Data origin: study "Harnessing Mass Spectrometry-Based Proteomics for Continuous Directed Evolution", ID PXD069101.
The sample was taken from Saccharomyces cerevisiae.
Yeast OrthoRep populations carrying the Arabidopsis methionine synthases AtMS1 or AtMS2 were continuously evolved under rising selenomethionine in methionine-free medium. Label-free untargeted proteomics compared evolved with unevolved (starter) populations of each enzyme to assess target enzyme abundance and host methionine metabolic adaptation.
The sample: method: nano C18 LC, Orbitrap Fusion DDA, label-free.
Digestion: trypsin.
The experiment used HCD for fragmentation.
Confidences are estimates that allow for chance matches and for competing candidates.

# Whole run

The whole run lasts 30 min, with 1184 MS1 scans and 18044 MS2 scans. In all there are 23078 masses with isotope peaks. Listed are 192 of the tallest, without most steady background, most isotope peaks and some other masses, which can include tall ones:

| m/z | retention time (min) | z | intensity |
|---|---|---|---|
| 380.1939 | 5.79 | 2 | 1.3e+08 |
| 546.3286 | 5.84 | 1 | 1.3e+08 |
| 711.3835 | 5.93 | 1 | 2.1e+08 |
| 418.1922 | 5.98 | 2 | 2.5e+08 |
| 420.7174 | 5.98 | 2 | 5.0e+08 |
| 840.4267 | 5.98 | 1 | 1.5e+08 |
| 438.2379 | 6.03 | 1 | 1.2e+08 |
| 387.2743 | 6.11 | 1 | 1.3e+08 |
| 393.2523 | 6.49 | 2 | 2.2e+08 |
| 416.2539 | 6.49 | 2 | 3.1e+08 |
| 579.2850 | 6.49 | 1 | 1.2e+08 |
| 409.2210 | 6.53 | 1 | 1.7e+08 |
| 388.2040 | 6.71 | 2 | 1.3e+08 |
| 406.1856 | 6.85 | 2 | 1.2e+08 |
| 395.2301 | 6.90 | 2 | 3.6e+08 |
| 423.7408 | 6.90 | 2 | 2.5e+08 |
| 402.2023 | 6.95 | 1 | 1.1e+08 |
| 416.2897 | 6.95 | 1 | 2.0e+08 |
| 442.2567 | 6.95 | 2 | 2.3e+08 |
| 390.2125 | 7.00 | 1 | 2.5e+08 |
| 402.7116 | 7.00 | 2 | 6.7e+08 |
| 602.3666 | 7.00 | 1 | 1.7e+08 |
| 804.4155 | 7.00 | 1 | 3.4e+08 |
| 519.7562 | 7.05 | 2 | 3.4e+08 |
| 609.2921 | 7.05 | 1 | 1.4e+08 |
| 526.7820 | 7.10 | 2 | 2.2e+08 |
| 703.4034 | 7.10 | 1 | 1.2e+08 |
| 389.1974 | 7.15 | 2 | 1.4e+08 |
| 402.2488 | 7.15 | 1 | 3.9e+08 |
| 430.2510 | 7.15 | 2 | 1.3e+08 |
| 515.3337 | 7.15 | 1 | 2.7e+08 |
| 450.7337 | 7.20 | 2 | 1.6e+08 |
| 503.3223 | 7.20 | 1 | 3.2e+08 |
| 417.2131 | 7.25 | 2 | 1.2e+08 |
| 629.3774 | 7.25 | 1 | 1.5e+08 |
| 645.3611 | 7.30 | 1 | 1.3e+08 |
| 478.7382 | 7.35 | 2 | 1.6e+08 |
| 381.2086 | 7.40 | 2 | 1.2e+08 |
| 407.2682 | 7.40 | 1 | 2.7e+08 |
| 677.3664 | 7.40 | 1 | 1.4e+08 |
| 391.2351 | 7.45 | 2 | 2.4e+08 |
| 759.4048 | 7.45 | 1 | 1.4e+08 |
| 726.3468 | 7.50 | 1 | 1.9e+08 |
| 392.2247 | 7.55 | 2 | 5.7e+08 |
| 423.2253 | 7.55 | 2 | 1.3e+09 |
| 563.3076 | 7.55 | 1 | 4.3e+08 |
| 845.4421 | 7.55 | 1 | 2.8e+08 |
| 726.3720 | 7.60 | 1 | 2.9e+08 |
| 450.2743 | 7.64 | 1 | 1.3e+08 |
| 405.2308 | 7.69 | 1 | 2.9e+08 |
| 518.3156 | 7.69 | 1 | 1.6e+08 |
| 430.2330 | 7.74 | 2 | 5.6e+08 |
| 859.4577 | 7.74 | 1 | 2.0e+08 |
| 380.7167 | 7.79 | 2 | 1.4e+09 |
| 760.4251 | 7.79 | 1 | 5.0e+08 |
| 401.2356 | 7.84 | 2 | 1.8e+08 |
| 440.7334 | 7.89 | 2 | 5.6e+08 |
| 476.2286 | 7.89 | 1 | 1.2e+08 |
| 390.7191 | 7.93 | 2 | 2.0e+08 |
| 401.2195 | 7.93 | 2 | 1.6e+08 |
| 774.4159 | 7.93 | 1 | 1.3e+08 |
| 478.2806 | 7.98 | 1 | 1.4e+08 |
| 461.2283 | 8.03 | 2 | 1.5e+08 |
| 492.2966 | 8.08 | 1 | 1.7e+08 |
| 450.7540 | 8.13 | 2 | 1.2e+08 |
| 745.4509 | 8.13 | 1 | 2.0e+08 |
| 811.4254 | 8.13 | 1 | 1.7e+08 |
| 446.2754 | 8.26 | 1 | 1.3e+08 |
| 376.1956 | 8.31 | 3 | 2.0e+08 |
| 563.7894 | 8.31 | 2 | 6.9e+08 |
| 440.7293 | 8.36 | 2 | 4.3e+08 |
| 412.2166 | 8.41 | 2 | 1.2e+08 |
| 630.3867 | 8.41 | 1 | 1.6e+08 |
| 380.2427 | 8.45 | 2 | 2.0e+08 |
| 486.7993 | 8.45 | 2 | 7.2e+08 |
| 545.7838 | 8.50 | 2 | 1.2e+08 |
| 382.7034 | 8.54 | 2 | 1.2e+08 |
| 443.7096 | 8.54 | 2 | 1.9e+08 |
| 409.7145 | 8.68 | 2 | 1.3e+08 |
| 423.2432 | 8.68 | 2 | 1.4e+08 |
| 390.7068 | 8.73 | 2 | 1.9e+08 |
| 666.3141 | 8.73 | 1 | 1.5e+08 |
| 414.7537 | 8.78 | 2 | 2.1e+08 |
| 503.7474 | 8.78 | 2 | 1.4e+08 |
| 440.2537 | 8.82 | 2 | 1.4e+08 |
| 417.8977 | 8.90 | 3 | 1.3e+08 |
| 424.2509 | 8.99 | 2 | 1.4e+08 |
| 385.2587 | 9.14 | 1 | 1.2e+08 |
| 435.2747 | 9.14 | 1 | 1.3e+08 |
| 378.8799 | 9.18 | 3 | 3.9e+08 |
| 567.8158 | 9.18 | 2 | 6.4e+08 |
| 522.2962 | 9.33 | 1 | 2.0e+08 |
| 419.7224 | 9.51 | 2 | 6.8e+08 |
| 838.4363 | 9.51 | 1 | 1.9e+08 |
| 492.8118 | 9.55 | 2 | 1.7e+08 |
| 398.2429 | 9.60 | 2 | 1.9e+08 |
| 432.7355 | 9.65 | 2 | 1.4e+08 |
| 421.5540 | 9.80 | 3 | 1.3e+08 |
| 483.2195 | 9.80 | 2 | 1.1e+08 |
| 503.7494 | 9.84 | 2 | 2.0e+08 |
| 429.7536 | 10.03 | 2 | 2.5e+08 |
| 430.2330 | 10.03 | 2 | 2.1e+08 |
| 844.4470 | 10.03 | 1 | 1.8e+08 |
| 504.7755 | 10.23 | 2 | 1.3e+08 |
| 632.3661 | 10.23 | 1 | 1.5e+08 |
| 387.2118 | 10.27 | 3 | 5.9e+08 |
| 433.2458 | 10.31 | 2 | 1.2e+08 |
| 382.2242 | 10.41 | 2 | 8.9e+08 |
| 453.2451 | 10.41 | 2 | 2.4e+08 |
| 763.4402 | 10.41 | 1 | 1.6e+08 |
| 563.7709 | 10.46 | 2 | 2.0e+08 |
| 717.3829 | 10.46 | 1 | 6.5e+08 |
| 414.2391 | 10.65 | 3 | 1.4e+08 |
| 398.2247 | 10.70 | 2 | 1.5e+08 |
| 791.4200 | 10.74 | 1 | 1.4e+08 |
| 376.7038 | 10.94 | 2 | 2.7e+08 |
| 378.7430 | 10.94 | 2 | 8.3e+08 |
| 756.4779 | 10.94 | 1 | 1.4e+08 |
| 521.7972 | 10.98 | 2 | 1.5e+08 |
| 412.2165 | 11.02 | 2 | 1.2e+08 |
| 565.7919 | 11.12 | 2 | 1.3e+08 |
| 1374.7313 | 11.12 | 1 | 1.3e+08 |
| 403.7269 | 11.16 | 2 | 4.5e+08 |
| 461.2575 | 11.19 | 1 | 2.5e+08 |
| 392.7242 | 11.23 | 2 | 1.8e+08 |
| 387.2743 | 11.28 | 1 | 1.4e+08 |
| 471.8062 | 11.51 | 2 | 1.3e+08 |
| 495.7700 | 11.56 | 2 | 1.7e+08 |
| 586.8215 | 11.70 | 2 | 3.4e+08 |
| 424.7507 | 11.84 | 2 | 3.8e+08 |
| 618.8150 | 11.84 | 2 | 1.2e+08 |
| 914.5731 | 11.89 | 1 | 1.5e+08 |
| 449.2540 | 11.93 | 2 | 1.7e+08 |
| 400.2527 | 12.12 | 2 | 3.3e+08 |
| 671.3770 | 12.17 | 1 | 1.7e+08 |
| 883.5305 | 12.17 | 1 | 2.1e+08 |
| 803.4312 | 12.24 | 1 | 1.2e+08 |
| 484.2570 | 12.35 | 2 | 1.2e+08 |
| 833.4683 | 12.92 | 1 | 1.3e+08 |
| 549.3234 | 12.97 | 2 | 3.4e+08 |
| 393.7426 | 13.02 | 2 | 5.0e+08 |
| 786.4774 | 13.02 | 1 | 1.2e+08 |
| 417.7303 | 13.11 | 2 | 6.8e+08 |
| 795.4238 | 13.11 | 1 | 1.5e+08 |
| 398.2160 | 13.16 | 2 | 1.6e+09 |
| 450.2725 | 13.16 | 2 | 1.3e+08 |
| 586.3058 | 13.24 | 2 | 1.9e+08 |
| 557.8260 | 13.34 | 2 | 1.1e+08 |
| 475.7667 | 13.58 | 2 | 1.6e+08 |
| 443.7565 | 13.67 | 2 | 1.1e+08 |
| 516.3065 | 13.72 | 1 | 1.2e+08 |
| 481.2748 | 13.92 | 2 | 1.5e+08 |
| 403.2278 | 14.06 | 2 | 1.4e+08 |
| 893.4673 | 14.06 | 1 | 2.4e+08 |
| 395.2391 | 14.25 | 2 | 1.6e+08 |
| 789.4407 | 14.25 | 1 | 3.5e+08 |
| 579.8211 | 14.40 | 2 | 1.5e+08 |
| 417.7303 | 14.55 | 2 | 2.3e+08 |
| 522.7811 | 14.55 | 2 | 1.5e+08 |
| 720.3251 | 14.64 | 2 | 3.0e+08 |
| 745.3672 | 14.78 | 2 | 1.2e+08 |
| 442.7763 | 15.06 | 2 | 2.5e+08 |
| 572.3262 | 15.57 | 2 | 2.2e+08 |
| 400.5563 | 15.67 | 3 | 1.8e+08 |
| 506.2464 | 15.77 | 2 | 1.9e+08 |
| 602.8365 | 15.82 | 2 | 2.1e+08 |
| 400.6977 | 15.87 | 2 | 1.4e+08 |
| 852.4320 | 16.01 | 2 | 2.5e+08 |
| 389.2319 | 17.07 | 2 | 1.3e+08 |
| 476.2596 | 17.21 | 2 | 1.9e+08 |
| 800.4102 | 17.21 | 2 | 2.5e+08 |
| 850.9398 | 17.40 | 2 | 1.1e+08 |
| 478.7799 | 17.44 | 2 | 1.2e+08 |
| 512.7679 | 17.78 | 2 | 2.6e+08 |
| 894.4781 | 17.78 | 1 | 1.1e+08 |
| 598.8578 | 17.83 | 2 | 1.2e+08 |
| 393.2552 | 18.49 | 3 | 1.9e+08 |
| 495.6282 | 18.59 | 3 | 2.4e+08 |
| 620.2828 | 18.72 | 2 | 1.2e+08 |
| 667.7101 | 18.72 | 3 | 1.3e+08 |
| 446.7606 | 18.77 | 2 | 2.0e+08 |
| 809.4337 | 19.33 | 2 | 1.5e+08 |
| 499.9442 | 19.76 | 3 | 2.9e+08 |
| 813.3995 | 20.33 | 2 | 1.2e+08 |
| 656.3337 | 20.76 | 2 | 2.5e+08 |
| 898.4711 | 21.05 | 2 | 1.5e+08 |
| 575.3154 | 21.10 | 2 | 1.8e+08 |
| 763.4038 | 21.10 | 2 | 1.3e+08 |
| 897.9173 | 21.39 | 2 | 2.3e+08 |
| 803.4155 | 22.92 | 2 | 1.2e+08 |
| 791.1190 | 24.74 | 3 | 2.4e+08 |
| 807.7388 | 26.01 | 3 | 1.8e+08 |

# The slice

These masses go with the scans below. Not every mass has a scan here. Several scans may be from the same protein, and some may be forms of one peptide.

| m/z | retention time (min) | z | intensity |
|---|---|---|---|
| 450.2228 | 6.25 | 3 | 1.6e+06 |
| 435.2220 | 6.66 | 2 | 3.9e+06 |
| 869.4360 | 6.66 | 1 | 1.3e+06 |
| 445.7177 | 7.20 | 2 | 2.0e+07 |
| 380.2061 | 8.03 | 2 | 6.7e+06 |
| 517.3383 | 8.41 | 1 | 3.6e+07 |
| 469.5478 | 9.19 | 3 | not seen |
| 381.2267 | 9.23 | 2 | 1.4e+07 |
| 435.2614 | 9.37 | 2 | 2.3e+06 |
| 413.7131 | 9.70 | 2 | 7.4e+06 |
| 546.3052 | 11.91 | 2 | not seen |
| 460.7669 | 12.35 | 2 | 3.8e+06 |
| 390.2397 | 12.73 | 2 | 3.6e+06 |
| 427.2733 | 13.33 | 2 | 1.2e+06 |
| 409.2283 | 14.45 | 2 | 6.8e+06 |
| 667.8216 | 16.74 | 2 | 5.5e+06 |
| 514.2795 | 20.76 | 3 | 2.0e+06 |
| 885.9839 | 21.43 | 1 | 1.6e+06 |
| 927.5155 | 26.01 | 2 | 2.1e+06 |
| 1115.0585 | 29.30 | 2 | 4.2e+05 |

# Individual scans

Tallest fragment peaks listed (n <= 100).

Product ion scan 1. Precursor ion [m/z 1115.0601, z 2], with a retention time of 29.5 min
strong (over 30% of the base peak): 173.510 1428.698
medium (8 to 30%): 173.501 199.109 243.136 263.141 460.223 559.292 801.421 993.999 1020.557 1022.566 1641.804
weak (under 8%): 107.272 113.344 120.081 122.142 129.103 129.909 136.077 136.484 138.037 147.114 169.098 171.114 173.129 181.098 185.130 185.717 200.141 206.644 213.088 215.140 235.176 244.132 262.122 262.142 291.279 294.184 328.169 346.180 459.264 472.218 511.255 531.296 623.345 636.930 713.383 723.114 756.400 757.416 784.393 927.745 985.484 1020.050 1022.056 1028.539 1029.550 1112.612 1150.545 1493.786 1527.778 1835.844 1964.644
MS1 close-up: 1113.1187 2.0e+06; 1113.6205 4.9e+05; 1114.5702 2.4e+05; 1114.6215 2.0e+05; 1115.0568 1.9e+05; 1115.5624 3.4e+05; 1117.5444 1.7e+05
Ranked matches:
#1 LEPTFNVPSSELYETFLDK [very strong]
Source protein: Hsp90 co-chaperone AHA1 (AHA1, Q12449)
Annotation: imm F (120.081) | y1-H2O (129.103) | imm Y (136.077) | y1 (147.114) | a2 (215.140) | b2 (243.136) | y2-H2O (244.132) | y2 (262.142) | internal PTF-H2O (328.169) | internal PTF (346.180) | internal PTFN (460.223) | internal PTFNV (559.292) | y5 (623.345) | b7-NH3 (784.393) | b7 (801.421) | y17-NH3++ (985.484) | y17++ (993.999) | y8 (1028.539) | y8 13C (1029.550) | y12 (1428.698) | y13 (1527.778) | y14 (1641.804)

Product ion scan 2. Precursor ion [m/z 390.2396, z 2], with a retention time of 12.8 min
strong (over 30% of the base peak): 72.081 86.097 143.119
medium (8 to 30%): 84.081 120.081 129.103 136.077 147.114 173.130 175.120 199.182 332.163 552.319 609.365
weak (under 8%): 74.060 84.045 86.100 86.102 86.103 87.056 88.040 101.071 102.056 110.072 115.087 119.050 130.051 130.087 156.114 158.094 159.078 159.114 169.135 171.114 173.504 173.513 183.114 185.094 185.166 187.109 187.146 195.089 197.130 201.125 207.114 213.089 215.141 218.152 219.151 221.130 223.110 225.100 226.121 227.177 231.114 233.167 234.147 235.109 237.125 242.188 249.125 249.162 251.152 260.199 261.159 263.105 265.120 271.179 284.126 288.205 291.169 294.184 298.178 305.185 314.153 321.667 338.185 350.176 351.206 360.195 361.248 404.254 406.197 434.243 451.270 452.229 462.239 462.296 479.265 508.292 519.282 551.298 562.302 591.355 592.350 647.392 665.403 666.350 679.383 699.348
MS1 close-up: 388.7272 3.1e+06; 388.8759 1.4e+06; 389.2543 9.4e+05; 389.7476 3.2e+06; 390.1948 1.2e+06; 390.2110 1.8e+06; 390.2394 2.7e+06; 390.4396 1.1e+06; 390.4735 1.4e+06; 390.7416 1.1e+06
Ranked matches:
#1 AVFTTLK [strong]
Source protein: Protein SLA2 (SLA2, P33338)
Annotation: imm V (72.081) | imm T (74.060) | imm K-NH3 (84.081) | imm L/I (86.097) | imm F (120.081) | y1-H2O (129.103) | y1-NH3 (130.087) | a2 (143.119) | y1 (147.114) | b2 (171.114) | internal TL-CO (187.146) | internal TL-H2O (197.130) | internal TL (215.141) | internal FT-CO (221.130) | internal FT-H2O (231.114) | y2-H2O (242.188) | internal FT (249.125) | y2 (260.199) | y5++ (305.185) | internal FTT-H2O (332.163) | internal FTT (350.176) | y3 (361.248) | y4 (462.296) | y5-H2O (591.355) | y5 (609.365)

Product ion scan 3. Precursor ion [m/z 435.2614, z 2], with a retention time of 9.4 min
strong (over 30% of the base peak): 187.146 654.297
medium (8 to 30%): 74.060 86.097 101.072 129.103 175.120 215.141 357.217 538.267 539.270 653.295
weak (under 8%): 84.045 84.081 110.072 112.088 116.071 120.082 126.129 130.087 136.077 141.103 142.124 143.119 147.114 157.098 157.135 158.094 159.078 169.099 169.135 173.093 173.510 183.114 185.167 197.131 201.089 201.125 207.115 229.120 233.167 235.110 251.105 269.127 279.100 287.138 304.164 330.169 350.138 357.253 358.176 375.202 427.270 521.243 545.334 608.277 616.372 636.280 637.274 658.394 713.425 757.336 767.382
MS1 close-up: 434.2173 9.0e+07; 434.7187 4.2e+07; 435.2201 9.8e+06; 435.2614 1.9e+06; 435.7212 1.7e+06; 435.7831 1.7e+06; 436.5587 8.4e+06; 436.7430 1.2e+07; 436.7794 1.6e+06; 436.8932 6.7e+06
Ranked matches:
#1 GVPASTPLK [very strong]
Source protein: Pyruvate decarboxylase isozyme 3 (PDC6, P26263)
Annotation: imm T (74.060) | imm K-NH3 (84.081) | imm L/I (86.097) | a2 (129.103) | y1-NH3 (130.087) | y1 (147.114) | b2 (157.098) | y7++ (357.217) | y3 (357.253) | y5 (545.334) | y6 (616.372) | y7 (713.425)

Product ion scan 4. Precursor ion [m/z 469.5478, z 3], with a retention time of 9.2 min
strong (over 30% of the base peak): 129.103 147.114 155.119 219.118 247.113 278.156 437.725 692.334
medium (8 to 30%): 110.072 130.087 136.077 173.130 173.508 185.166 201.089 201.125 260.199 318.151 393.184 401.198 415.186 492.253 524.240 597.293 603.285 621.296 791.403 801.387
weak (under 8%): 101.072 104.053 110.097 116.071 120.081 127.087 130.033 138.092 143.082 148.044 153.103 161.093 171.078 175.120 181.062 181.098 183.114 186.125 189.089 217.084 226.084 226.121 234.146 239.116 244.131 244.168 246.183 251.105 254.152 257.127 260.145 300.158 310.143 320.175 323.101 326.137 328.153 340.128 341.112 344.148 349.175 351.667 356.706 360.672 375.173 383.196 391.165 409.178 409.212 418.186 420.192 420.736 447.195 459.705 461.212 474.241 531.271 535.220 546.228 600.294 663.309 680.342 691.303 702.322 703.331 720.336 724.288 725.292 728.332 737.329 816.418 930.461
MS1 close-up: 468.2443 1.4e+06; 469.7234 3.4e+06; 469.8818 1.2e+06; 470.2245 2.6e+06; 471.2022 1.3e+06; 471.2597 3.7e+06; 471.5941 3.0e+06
Ranked matches:
#1 QNDITDGKDYHT [strong]
Source protein: Small ribosomal subunit protein uS13A (RPS18A, P0CX55)
Annotation: a1 (101.072) | imm H (110.072) | imm Y (136.077) | b2-NH3 (226.084) | y2-H2O (239.116) | y2 (257.127) | b3-H2O (340.128) | b3-NH3 (341.112) | y6-H2O++ (351.667) | y6++ (360.672) | y7-H2O++ (409.178) | y7++ (418.186) | y3 (420.192) | y8-H2O++ (459.705) | y4 (535.220) | y5 (663.309) | y6-H2O (702.322) | y6 (720.336)

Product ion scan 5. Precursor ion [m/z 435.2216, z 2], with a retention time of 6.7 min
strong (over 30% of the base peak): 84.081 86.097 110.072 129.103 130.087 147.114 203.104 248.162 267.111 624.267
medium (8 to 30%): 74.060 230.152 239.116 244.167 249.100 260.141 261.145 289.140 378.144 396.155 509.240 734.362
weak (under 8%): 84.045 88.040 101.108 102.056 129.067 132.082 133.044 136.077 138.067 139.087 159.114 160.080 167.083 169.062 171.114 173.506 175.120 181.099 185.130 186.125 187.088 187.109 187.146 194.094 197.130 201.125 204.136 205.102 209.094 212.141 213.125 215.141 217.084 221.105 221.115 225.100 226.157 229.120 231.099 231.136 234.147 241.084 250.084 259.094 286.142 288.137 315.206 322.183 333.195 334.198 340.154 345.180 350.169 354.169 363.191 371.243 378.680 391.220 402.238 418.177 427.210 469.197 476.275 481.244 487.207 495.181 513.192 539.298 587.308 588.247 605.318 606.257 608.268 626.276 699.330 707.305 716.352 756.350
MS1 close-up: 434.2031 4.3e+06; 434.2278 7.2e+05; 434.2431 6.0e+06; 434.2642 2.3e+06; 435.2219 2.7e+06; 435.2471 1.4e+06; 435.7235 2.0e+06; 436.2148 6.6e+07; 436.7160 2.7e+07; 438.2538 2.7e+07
Ranked matches:
#1 LGC(+57.02)HSAPK [very strong]
Source protein: Aspartate-semialdehyde dehydrogenase (HOM2, P13663)
Annotation: imm K-NH3 (84.081) | imm L/I (86.097) | imm K (101.108) | imm H (110.072) | y1-H2O (129.103) | y1-NH3 (130.087) | imm C(cam) (133.044) | y1 (147.114) | b2 (171.114) | y2-H2O (226.157) | y2 (244.167) | y5-H2O++ (261.145) | y3 (315.206) | y6++ (350.169) | y7++ (378.680) | y4 (402.238) | y5 (539.298) | b6-H2O (608.268) | b6 (626.276) | y6 (699.330) | y7 (756.350)

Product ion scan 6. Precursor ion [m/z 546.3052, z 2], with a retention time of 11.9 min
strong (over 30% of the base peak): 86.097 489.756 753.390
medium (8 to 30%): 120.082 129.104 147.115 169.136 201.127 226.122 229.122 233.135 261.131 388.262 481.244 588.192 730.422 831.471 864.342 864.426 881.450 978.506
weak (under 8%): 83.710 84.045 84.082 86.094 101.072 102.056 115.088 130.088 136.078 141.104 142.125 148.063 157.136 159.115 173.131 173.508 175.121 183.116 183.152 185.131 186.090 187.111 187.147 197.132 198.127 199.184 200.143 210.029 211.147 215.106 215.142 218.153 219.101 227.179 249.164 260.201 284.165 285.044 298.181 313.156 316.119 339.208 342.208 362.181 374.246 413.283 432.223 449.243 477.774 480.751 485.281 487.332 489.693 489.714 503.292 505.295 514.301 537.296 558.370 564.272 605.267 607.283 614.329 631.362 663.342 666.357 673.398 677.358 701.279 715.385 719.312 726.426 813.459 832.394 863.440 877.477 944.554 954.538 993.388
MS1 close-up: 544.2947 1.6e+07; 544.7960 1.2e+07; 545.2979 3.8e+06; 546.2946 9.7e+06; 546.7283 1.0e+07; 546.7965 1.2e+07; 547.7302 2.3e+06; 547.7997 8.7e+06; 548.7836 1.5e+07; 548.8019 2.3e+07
Ranked matches:
#1 LTSIIDSNTK [strong]
Source protein: Styryl dye vacuolar localization protein 3 (SVL3, Q03088)
Annotation: imm K-NH3 (84.082) | imm L/I (86.097) | y1-H2O (129.104) | y1-NH3 (130.088) | y1 (147.115) | a2 (187.147) | b2-H2O (197.132) | b2 (215.142) | b3-H2O (284.165) | internal IID (342.208) | y4 (449.243) | y5 (564.272) | y6 (677.358) | y8 (877.477)
Probable second peptide in the scan: IPQSYENLK/2 at m/z 546.29, with b2 (211.147) | y2 (260.201) | b3 (339.208) | y3 (374.246) | y4 (503.292) | y5 (666.357) | y6 (753.390) | b7 (832.394) | y7 (881.450) | y8 (978.506)

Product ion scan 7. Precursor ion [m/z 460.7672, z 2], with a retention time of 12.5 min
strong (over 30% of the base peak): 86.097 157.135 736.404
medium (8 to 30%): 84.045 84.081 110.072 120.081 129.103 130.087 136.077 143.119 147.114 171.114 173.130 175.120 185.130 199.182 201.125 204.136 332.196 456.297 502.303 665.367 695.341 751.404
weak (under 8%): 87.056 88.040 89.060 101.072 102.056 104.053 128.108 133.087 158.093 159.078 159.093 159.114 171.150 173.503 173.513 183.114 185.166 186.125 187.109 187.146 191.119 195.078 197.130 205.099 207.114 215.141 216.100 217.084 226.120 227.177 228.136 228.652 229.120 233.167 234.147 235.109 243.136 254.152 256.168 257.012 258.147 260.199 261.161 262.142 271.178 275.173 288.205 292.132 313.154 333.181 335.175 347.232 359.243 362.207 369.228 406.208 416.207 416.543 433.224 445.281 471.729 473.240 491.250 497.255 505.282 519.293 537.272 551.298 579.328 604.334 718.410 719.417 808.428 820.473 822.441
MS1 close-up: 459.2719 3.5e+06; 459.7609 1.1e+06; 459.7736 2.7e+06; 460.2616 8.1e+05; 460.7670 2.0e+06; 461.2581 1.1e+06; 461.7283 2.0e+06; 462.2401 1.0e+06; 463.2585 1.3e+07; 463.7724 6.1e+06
Ranked matches:
#1 AIAYGLGAGK [very strong]
Source protein: Ribosome-associated molecular chaperone SSB2 (SSB2, P40150) (or a close relative)
Annotation: imm K-NH3 (84.081) | imm L/I (86.097) | y1-H2O (129.103) | y1-NH3 (130.087) | imm Y (136.077) | internal GL-CO (143.119) | y1 (147.114) | a2 (157.135) | internal GL (171.114) | b2 (185.130) | y2-H2O (186.125) | y2-NH3 (187.109) | y2 (204.136) | internal AY-CO (207.114) | internal GLG (228.136) | internal AY (235.109) | b3 (256.168) | y3-NH3 (258.147) | y3 (275.173) | internal AYG (292.132) | y4 (332.196) | y5 (445.281) | y6 (502.303) | y7 (665.367) | y8 (736.404)

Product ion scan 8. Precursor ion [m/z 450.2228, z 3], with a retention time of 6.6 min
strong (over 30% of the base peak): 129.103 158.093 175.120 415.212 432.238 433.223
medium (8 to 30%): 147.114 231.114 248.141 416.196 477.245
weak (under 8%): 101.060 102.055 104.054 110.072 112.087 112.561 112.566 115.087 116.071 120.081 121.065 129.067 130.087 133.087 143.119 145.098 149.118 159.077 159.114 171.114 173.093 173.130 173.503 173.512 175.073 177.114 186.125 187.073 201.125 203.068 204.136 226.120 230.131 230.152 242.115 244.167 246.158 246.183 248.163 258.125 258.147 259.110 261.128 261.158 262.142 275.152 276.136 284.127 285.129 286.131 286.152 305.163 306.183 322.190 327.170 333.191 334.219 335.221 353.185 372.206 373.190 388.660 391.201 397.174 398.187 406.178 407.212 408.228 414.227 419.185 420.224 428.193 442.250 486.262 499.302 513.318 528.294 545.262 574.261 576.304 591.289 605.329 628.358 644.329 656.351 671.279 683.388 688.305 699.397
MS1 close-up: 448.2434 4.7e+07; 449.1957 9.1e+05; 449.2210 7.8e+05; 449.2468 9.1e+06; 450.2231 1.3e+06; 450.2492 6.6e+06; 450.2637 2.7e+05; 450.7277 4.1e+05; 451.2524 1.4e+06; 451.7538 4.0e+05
Ranked matches:
#1 TKDAEVNNGSSAR [very strong]
Source protein: Heat shock protein STI1 (STI1, P15705)
Annotation: imm E (102.055) | imm R-NH3 (112.087) | y1-NH3 (158.093) | b3++ (173.093) | y1 (175.120) | b2 (230.152) | y2 (246.158) | b3-H2O (327.170) | y3 (333.191) | y4 (420.224) | y5 (477.245) | b5 (545.262) | y6-NH3 (574.261) | y6 (591.289) | b6 (644.329) | y7-NH3 (688.305)

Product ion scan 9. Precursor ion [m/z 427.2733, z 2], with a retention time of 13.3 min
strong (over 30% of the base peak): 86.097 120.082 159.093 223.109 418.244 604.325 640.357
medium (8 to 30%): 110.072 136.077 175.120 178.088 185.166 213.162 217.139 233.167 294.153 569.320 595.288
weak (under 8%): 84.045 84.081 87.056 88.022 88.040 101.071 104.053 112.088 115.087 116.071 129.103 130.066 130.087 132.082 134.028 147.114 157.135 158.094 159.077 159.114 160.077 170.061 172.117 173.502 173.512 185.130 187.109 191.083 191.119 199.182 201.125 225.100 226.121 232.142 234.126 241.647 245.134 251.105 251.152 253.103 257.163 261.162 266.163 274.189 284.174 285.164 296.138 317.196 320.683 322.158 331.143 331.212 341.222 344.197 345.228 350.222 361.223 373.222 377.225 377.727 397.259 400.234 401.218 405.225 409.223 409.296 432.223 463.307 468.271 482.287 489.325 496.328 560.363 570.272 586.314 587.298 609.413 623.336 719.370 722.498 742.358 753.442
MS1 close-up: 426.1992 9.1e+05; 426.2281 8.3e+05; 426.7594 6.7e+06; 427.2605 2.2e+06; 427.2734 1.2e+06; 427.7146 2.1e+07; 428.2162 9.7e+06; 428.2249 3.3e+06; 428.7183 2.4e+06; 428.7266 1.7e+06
Ranked matches:
#1 MLIVLHK [very strong]
Source protein: Protein SLA2 (SLA2, P33338)
Annotation: imm K-NH3 (84.081) | imm L/I (86.097) | imm M (104.053) | imm H (110.072) | y1-H2O (129.103) | y1-NH3 (130.087) | y1 (147.114) | a2 (217.139) | b2 (245.134) | y2-H2O (266.163) | y2 (284.174) | y3 (397.259) | y4 (496.328) | y5 (609.413) | y6 (722.498)

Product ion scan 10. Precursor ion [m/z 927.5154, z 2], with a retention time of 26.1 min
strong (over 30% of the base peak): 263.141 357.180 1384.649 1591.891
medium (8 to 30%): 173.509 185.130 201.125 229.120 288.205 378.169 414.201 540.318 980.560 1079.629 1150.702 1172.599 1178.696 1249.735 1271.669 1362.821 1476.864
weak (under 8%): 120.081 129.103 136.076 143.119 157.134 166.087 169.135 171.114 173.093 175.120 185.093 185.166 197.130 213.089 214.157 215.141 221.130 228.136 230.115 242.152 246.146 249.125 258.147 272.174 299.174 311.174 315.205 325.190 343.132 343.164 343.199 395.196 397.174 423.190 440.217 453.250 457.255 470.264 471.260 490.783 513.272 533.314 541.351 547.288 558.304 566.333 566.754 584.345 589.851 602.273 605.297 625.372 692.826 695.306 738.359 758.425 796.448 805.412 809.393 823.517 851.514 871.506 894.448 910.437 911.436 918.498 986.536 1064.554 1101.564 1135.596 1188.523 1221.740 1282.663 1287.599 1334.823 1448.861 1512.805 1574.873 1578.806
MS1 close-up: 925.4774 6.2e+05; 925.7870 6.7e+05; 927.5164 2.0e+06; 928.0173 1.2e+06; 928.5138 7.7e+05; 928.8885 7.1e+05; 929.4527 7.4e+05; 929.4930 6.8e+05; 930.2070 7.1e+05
Ranked matches: not identified

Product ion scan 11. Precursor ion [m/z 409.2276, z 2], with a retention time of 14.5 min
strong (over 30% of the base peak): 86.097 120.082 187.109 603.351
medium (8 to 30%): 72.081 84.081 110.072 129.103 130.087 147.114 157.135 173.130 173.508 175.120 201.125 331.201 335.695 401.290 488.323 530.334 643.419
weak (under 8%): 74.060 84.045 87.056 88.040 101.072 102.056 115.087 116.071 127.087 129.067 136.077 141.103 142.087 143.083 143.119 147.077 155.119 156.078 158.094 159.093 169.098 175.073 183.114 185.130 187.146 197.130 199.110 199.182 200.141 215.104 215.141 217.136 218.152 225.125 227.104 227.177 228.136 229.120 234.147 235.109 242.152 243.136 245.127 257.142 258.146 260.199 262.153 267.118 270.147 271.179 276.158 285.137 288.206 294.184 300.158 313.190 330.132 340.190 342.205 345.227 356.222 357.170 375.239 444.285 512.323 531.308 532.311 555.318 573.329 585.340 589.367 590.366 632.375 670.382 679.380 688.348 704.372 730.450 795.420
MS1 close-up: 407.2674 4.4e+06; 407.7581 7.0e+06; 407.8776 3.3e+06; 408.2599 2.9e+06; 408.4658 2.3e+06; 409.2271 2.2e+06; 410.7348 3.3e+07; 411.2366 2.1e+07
Ranked matches: unassigned

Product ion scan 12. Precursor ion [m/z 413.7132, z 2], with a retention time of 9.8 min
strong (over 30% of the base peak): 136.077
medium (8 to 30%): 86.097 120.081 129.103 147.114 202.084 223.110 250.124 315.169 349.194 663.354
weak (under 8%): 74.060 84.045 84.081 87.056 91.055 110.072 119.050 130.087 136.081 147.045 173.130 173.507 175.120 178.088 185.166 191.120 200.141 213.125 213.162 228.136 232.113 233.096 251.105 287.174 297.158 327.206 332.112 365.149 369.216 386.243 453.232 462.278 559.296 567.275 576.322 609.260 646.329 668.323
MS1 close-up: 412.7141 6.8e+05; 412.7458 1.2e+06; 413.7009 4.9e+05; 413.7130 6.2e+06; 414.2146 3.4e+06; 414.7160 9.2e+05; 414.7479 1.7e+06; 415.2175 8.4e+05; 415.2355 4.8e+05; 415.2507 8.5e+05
Ranked matches:
#1 YSNLVCK [very strong]
Source protein: Small ribosomal subunit protein uS13A (RPS18A, P0CX55)
Annotation: imm K-NH3 (84.081) | imm L/I (86.097) | imm N (87.056) | y1-H2O (129.103) | y1-NH3 (130.087) | imm Y (136.077) | y1 (147.114) | internal LV-CO (185.166) | internal NL-CO (200.141) | internal SN (202.084) | internal LV (213.162) | a2 (223.110) | internal NL (228.136) | y2-H2O (232.113) | b2-H2O (233.096) | y2 (250.124) | b2 (251.105) | internal SNL-H2O (297.158) | internal SNL (315.169) | internal NLV (327.206) | y3 (349.194) | b3 (365.149) | y4 (462.278) | b5-H2O (559.296) | y5 (576.322) | y6-NH3 (646.329) | y6 (663.354)

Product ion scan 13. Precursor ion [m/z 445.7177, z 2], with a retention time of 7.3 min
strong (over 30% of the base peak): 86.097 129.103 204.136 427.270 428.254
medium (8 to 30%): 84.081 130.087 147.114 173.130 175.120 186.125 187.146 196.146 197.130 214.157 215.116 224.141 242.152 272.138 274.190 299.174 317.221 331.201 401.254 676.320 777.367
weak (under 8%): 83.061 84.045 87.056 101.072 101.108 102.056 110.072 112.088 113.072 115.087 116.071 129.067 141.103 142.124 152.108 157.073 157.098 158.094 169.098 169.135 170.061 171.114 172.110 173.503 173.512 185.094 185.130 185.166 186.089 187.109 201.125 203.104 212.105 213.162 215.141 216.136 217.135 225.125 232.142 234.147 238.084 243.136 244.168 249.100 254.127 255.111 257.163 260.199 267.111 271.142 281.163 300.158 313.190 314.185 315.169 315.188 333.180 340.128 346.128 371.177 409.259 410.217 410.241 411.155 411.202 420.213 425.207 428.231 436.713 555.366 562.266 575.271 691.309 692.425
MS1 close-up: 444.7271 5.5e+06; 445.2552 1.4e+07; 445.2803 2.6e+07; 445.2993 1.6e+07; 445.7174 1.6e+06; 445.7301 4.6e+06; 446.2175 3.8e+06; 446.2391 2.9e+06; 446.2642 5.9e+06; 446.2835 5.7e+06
Ranked matches:
#1 QNDITDGK [weak]
Source protein: Small ribosomal subunit protein uS13A (RPS18A, P0CX55), if the peptide is right
Annotation: imm Q-NH3 (84.045) | imm K-NH3 (84.081) | imm L/I (86.097) | imm N (87.056) | a1 (101.072) | imm K (101.108) | y1-H2O (129.103) | y1-NH3 (130.087) | y1 (147.114) | y2-H2O (186.125) | y2-NH3 (187.109) | y2 (204.136) | a2 (215.116) | b3-H2O (340.128) | y4 (420.213) | precursor-H2O++ (436.713)

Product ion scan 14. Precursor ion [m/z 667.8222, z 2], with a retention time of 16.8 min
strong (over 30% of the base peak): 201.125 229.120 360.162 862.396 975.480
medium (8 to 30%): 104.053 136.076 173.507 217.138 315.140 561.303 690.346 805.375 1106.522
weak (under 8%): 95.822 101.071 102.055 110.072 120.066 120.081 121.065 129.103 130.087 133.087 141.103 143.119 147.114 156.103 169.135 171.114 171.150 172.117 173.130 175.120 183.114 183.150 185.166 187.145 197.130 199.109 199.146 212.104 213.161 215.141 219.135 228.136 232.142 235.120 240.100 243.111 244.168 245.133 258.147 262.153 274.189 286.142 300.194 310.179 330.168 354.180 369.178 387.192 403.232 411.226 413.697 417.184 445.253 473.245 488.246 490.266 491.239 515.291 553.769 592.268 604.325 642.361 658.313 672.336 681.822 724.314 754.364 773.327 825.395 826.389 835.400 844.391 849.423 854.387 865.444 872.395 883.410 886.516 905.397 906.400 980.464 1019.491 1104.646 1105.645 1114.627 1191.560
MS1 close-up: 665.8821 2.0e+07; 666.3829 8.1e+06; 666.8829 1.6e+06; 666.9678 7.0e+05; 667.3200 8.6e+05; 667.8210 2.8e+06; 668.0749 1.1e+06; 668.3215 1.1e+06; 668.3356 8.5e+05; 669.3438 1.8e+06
Ranked matches:
#1 DIMIGDEASEVR [very strong]
Source protein: Actin-related protein 2 (ARP2, P32381)
Annotation: imm E (102.055) | imm M (104.053) | internal IG-CO (143.119) | internal IG (171.114) | y1 (175.120) | a2 (201.125) | internal IM-CO (217.138) | b2 (229.120) | internal IM (245.133) | y2 (274.189) | internal IGD (286.142) | b3 (360.162) | internal ASEV (387.192) | y3 (403.232) | internal MIGD (417.184) | a4 (445.253) | b4 (473.245) | y9++ (488.246) | y4 (490.266) | y10++ (553.769) | y5 (561.303) | y6-H2O (672.336) | y6 (690.346) | y7 (805.375) | y8-H2O (844.391) | y8 (862.396) | y9 (975.480) | y10 (1106.522)

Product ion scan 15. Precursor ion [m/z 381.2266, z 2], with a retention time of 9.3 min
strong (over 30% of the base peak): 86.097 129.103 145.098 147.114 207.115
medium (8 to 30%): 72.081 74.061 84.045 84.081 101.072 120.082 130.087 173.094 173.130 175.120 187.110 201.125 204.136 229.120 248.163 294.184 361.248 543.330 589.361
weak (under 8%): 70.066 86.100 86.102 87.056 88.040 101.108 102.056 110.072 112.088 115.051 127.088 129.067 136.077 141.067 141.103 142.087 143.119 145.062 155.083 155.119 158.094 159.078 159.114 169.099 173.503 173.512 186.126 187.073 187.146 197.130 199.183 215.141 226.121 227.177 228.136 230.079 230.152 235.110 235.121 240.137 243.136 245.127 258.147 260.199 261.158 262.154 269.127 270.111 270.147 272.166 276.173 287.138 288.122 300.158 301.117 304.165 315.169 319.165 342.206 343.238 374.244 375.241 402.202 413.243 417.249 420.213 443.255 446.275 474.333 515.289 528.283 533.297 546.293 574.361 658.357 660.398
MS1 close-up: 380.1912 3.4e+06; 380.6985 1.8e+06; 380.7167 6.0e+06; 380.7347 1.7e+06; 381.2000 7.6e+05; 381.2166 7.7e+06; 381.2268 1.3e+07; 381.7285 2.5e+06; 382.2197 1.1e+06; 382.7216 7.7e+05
Ranked matches:
#1 TADILTK [very strong]
Source protein: Heat shock protein STI1 (STI1, P15705)
Annotation: a1 (74.061) | imm K-NH3 (84.081) | imm L/I (86.097) | imm D (88.040) | imm K (101.108) | y1-H2O (129.103) | y1-NH3 (130.087) | a2 (145.098) | y1 (147.114) | b2-H2O (155.083) | internal AD-CO (159.078) | b2 (173.094) | internal AD (187.073) | internal LT-CO (187.146) | internal LT-H2O (197.130) | internal IL-CO (199.183) | internal DI-CO (201.125) | internal LT (215.141) | internal IL (227.177) | internal DI (229.120) | y2-H2O (230.152) | y2 (248.163) | b3-H2O (270.111) | b3 (288.122) | internal ADI (300.158) | internal DIL (342.206) | y3-H2O (343.238) | y3 (361.248) | internal ADIL (413.243) | internal DILT (443.255) | y4 (474.333) | y5 (589.361) | y6 (660.398)

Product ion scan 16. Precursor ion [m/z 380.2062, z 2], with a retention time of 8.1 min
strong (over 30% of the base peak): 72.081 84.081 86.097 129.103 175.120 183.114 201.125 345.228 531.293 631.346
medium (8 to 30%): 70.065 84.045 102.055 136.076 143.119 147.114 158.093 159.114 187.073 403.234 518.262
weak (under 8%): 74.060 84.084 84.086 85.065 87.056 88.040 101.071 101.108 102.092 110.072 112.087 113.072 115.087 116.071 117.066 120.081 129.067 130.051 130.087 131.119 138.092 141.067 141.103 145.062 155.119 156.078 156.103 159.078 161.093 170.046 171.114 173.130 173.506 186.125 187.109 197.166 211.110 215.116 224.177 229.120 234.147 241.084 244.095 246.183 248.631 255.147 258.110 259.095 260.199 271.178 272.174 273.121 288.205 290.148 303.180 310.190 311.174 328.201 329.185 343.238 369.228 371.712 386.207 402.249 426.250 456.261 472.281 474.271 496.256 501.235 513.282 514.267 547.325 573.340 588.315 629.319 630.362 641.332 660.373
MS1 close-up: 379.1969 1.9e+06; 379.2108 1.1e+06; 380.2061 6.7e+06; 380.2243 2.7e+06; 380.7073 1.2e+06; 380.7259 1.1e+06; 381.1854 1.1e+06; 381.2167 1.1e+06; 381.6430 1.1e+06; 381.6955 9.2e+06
Ranked matches:
#1 EVGEGIR [very strong]
Source protein: NADPH-dependent aldose reductase GRE3 (GRE3, P38715)
Annotation: imm V (72.081) | imm E-H2O (84.045) | imm L/I (86.097) | a1 (102.055) | imm R-NH3 (112.087) | y1-NH3 (158.093) | y1 (175.120) | a2 (201.125) | b2-H2O (211.110) | b2 (229.120) | internal GEG (244.095) | y2-NH3 (271.178) | y2 (288.205) | y3-NH3 (328.201) | y3 (345.228) | y4-H2O (456.261) | y4 (474.271) | y5-H2O (513.282) | y5-NH3 (514.267) | y5 (531.293) | y6 (630.362)

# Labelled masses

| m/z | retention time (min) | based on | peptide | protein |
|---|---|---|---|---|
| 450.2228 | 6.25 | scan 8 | TKDAEVNNGSSAR | STI1 |
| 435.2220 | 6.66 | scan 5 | LGC(+57.02)HSAPK | HOM2 |
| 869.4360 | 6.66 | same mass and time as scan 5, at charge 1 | LGC(+57.02)HSAPK | HOM2 |
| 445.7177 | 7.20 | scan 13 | QNDITDGK (only a guess) | RPS18A, if the peptide is right |
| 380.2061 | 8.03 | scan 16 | EVGEGIR | GRE3 |
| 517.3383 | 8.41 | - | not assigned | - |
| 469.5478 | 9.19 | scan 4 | QNDITDGKDYHT | RPS18A |
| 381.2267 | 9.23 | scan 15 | TADILTK | STI1 |
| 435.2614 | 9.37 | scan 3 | GVPASTPLK | PDC6 |
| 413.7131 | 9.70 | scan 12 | YSNLVCK | RPS18A |
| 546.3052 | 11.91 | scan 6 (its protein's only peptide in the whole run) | LTSIIDSNTK | SVL3 (rests on one peptide) |
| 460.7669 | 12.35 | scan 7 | AIAYGLGAGK | SSB2 (or a close relative) |
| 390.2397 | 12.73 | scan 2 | AVFTTLK | SLA2 |
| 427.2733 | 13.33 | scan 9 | MLIVLHK | SLA2 |
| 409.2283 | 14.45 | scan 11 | not assigned | - |
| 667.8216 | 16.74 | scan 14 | DIMIGDEASEVR | ARP2 |
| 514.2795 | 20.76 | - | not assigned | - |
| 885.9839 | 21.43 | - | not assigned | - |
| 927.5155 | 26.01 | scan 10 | not assigned | - |
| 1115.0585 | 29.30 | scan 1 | LEPTFNVPSSELYETFLDK | AHA1 |

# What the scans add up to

- Scans 2 and 9: 2 peptides of Protein SLA2 (SLA2, P33338). These scans cover residues 43-49 and 63-69 of its 968 residues.
- Scans 4 and 12: 2 peptides of Small ribosomal subunit protein uS13A (RPS18A, P0CX55). These scans cover residues 42-48 and 89-100 of its 146 residues. Scan 13 may belong here too.
- Scans 8 and 15: 2 peptides of Heat shock protein STI1 (STI1, P15705). These scans cover residues 368-374 and 492-504 of its 589 residues.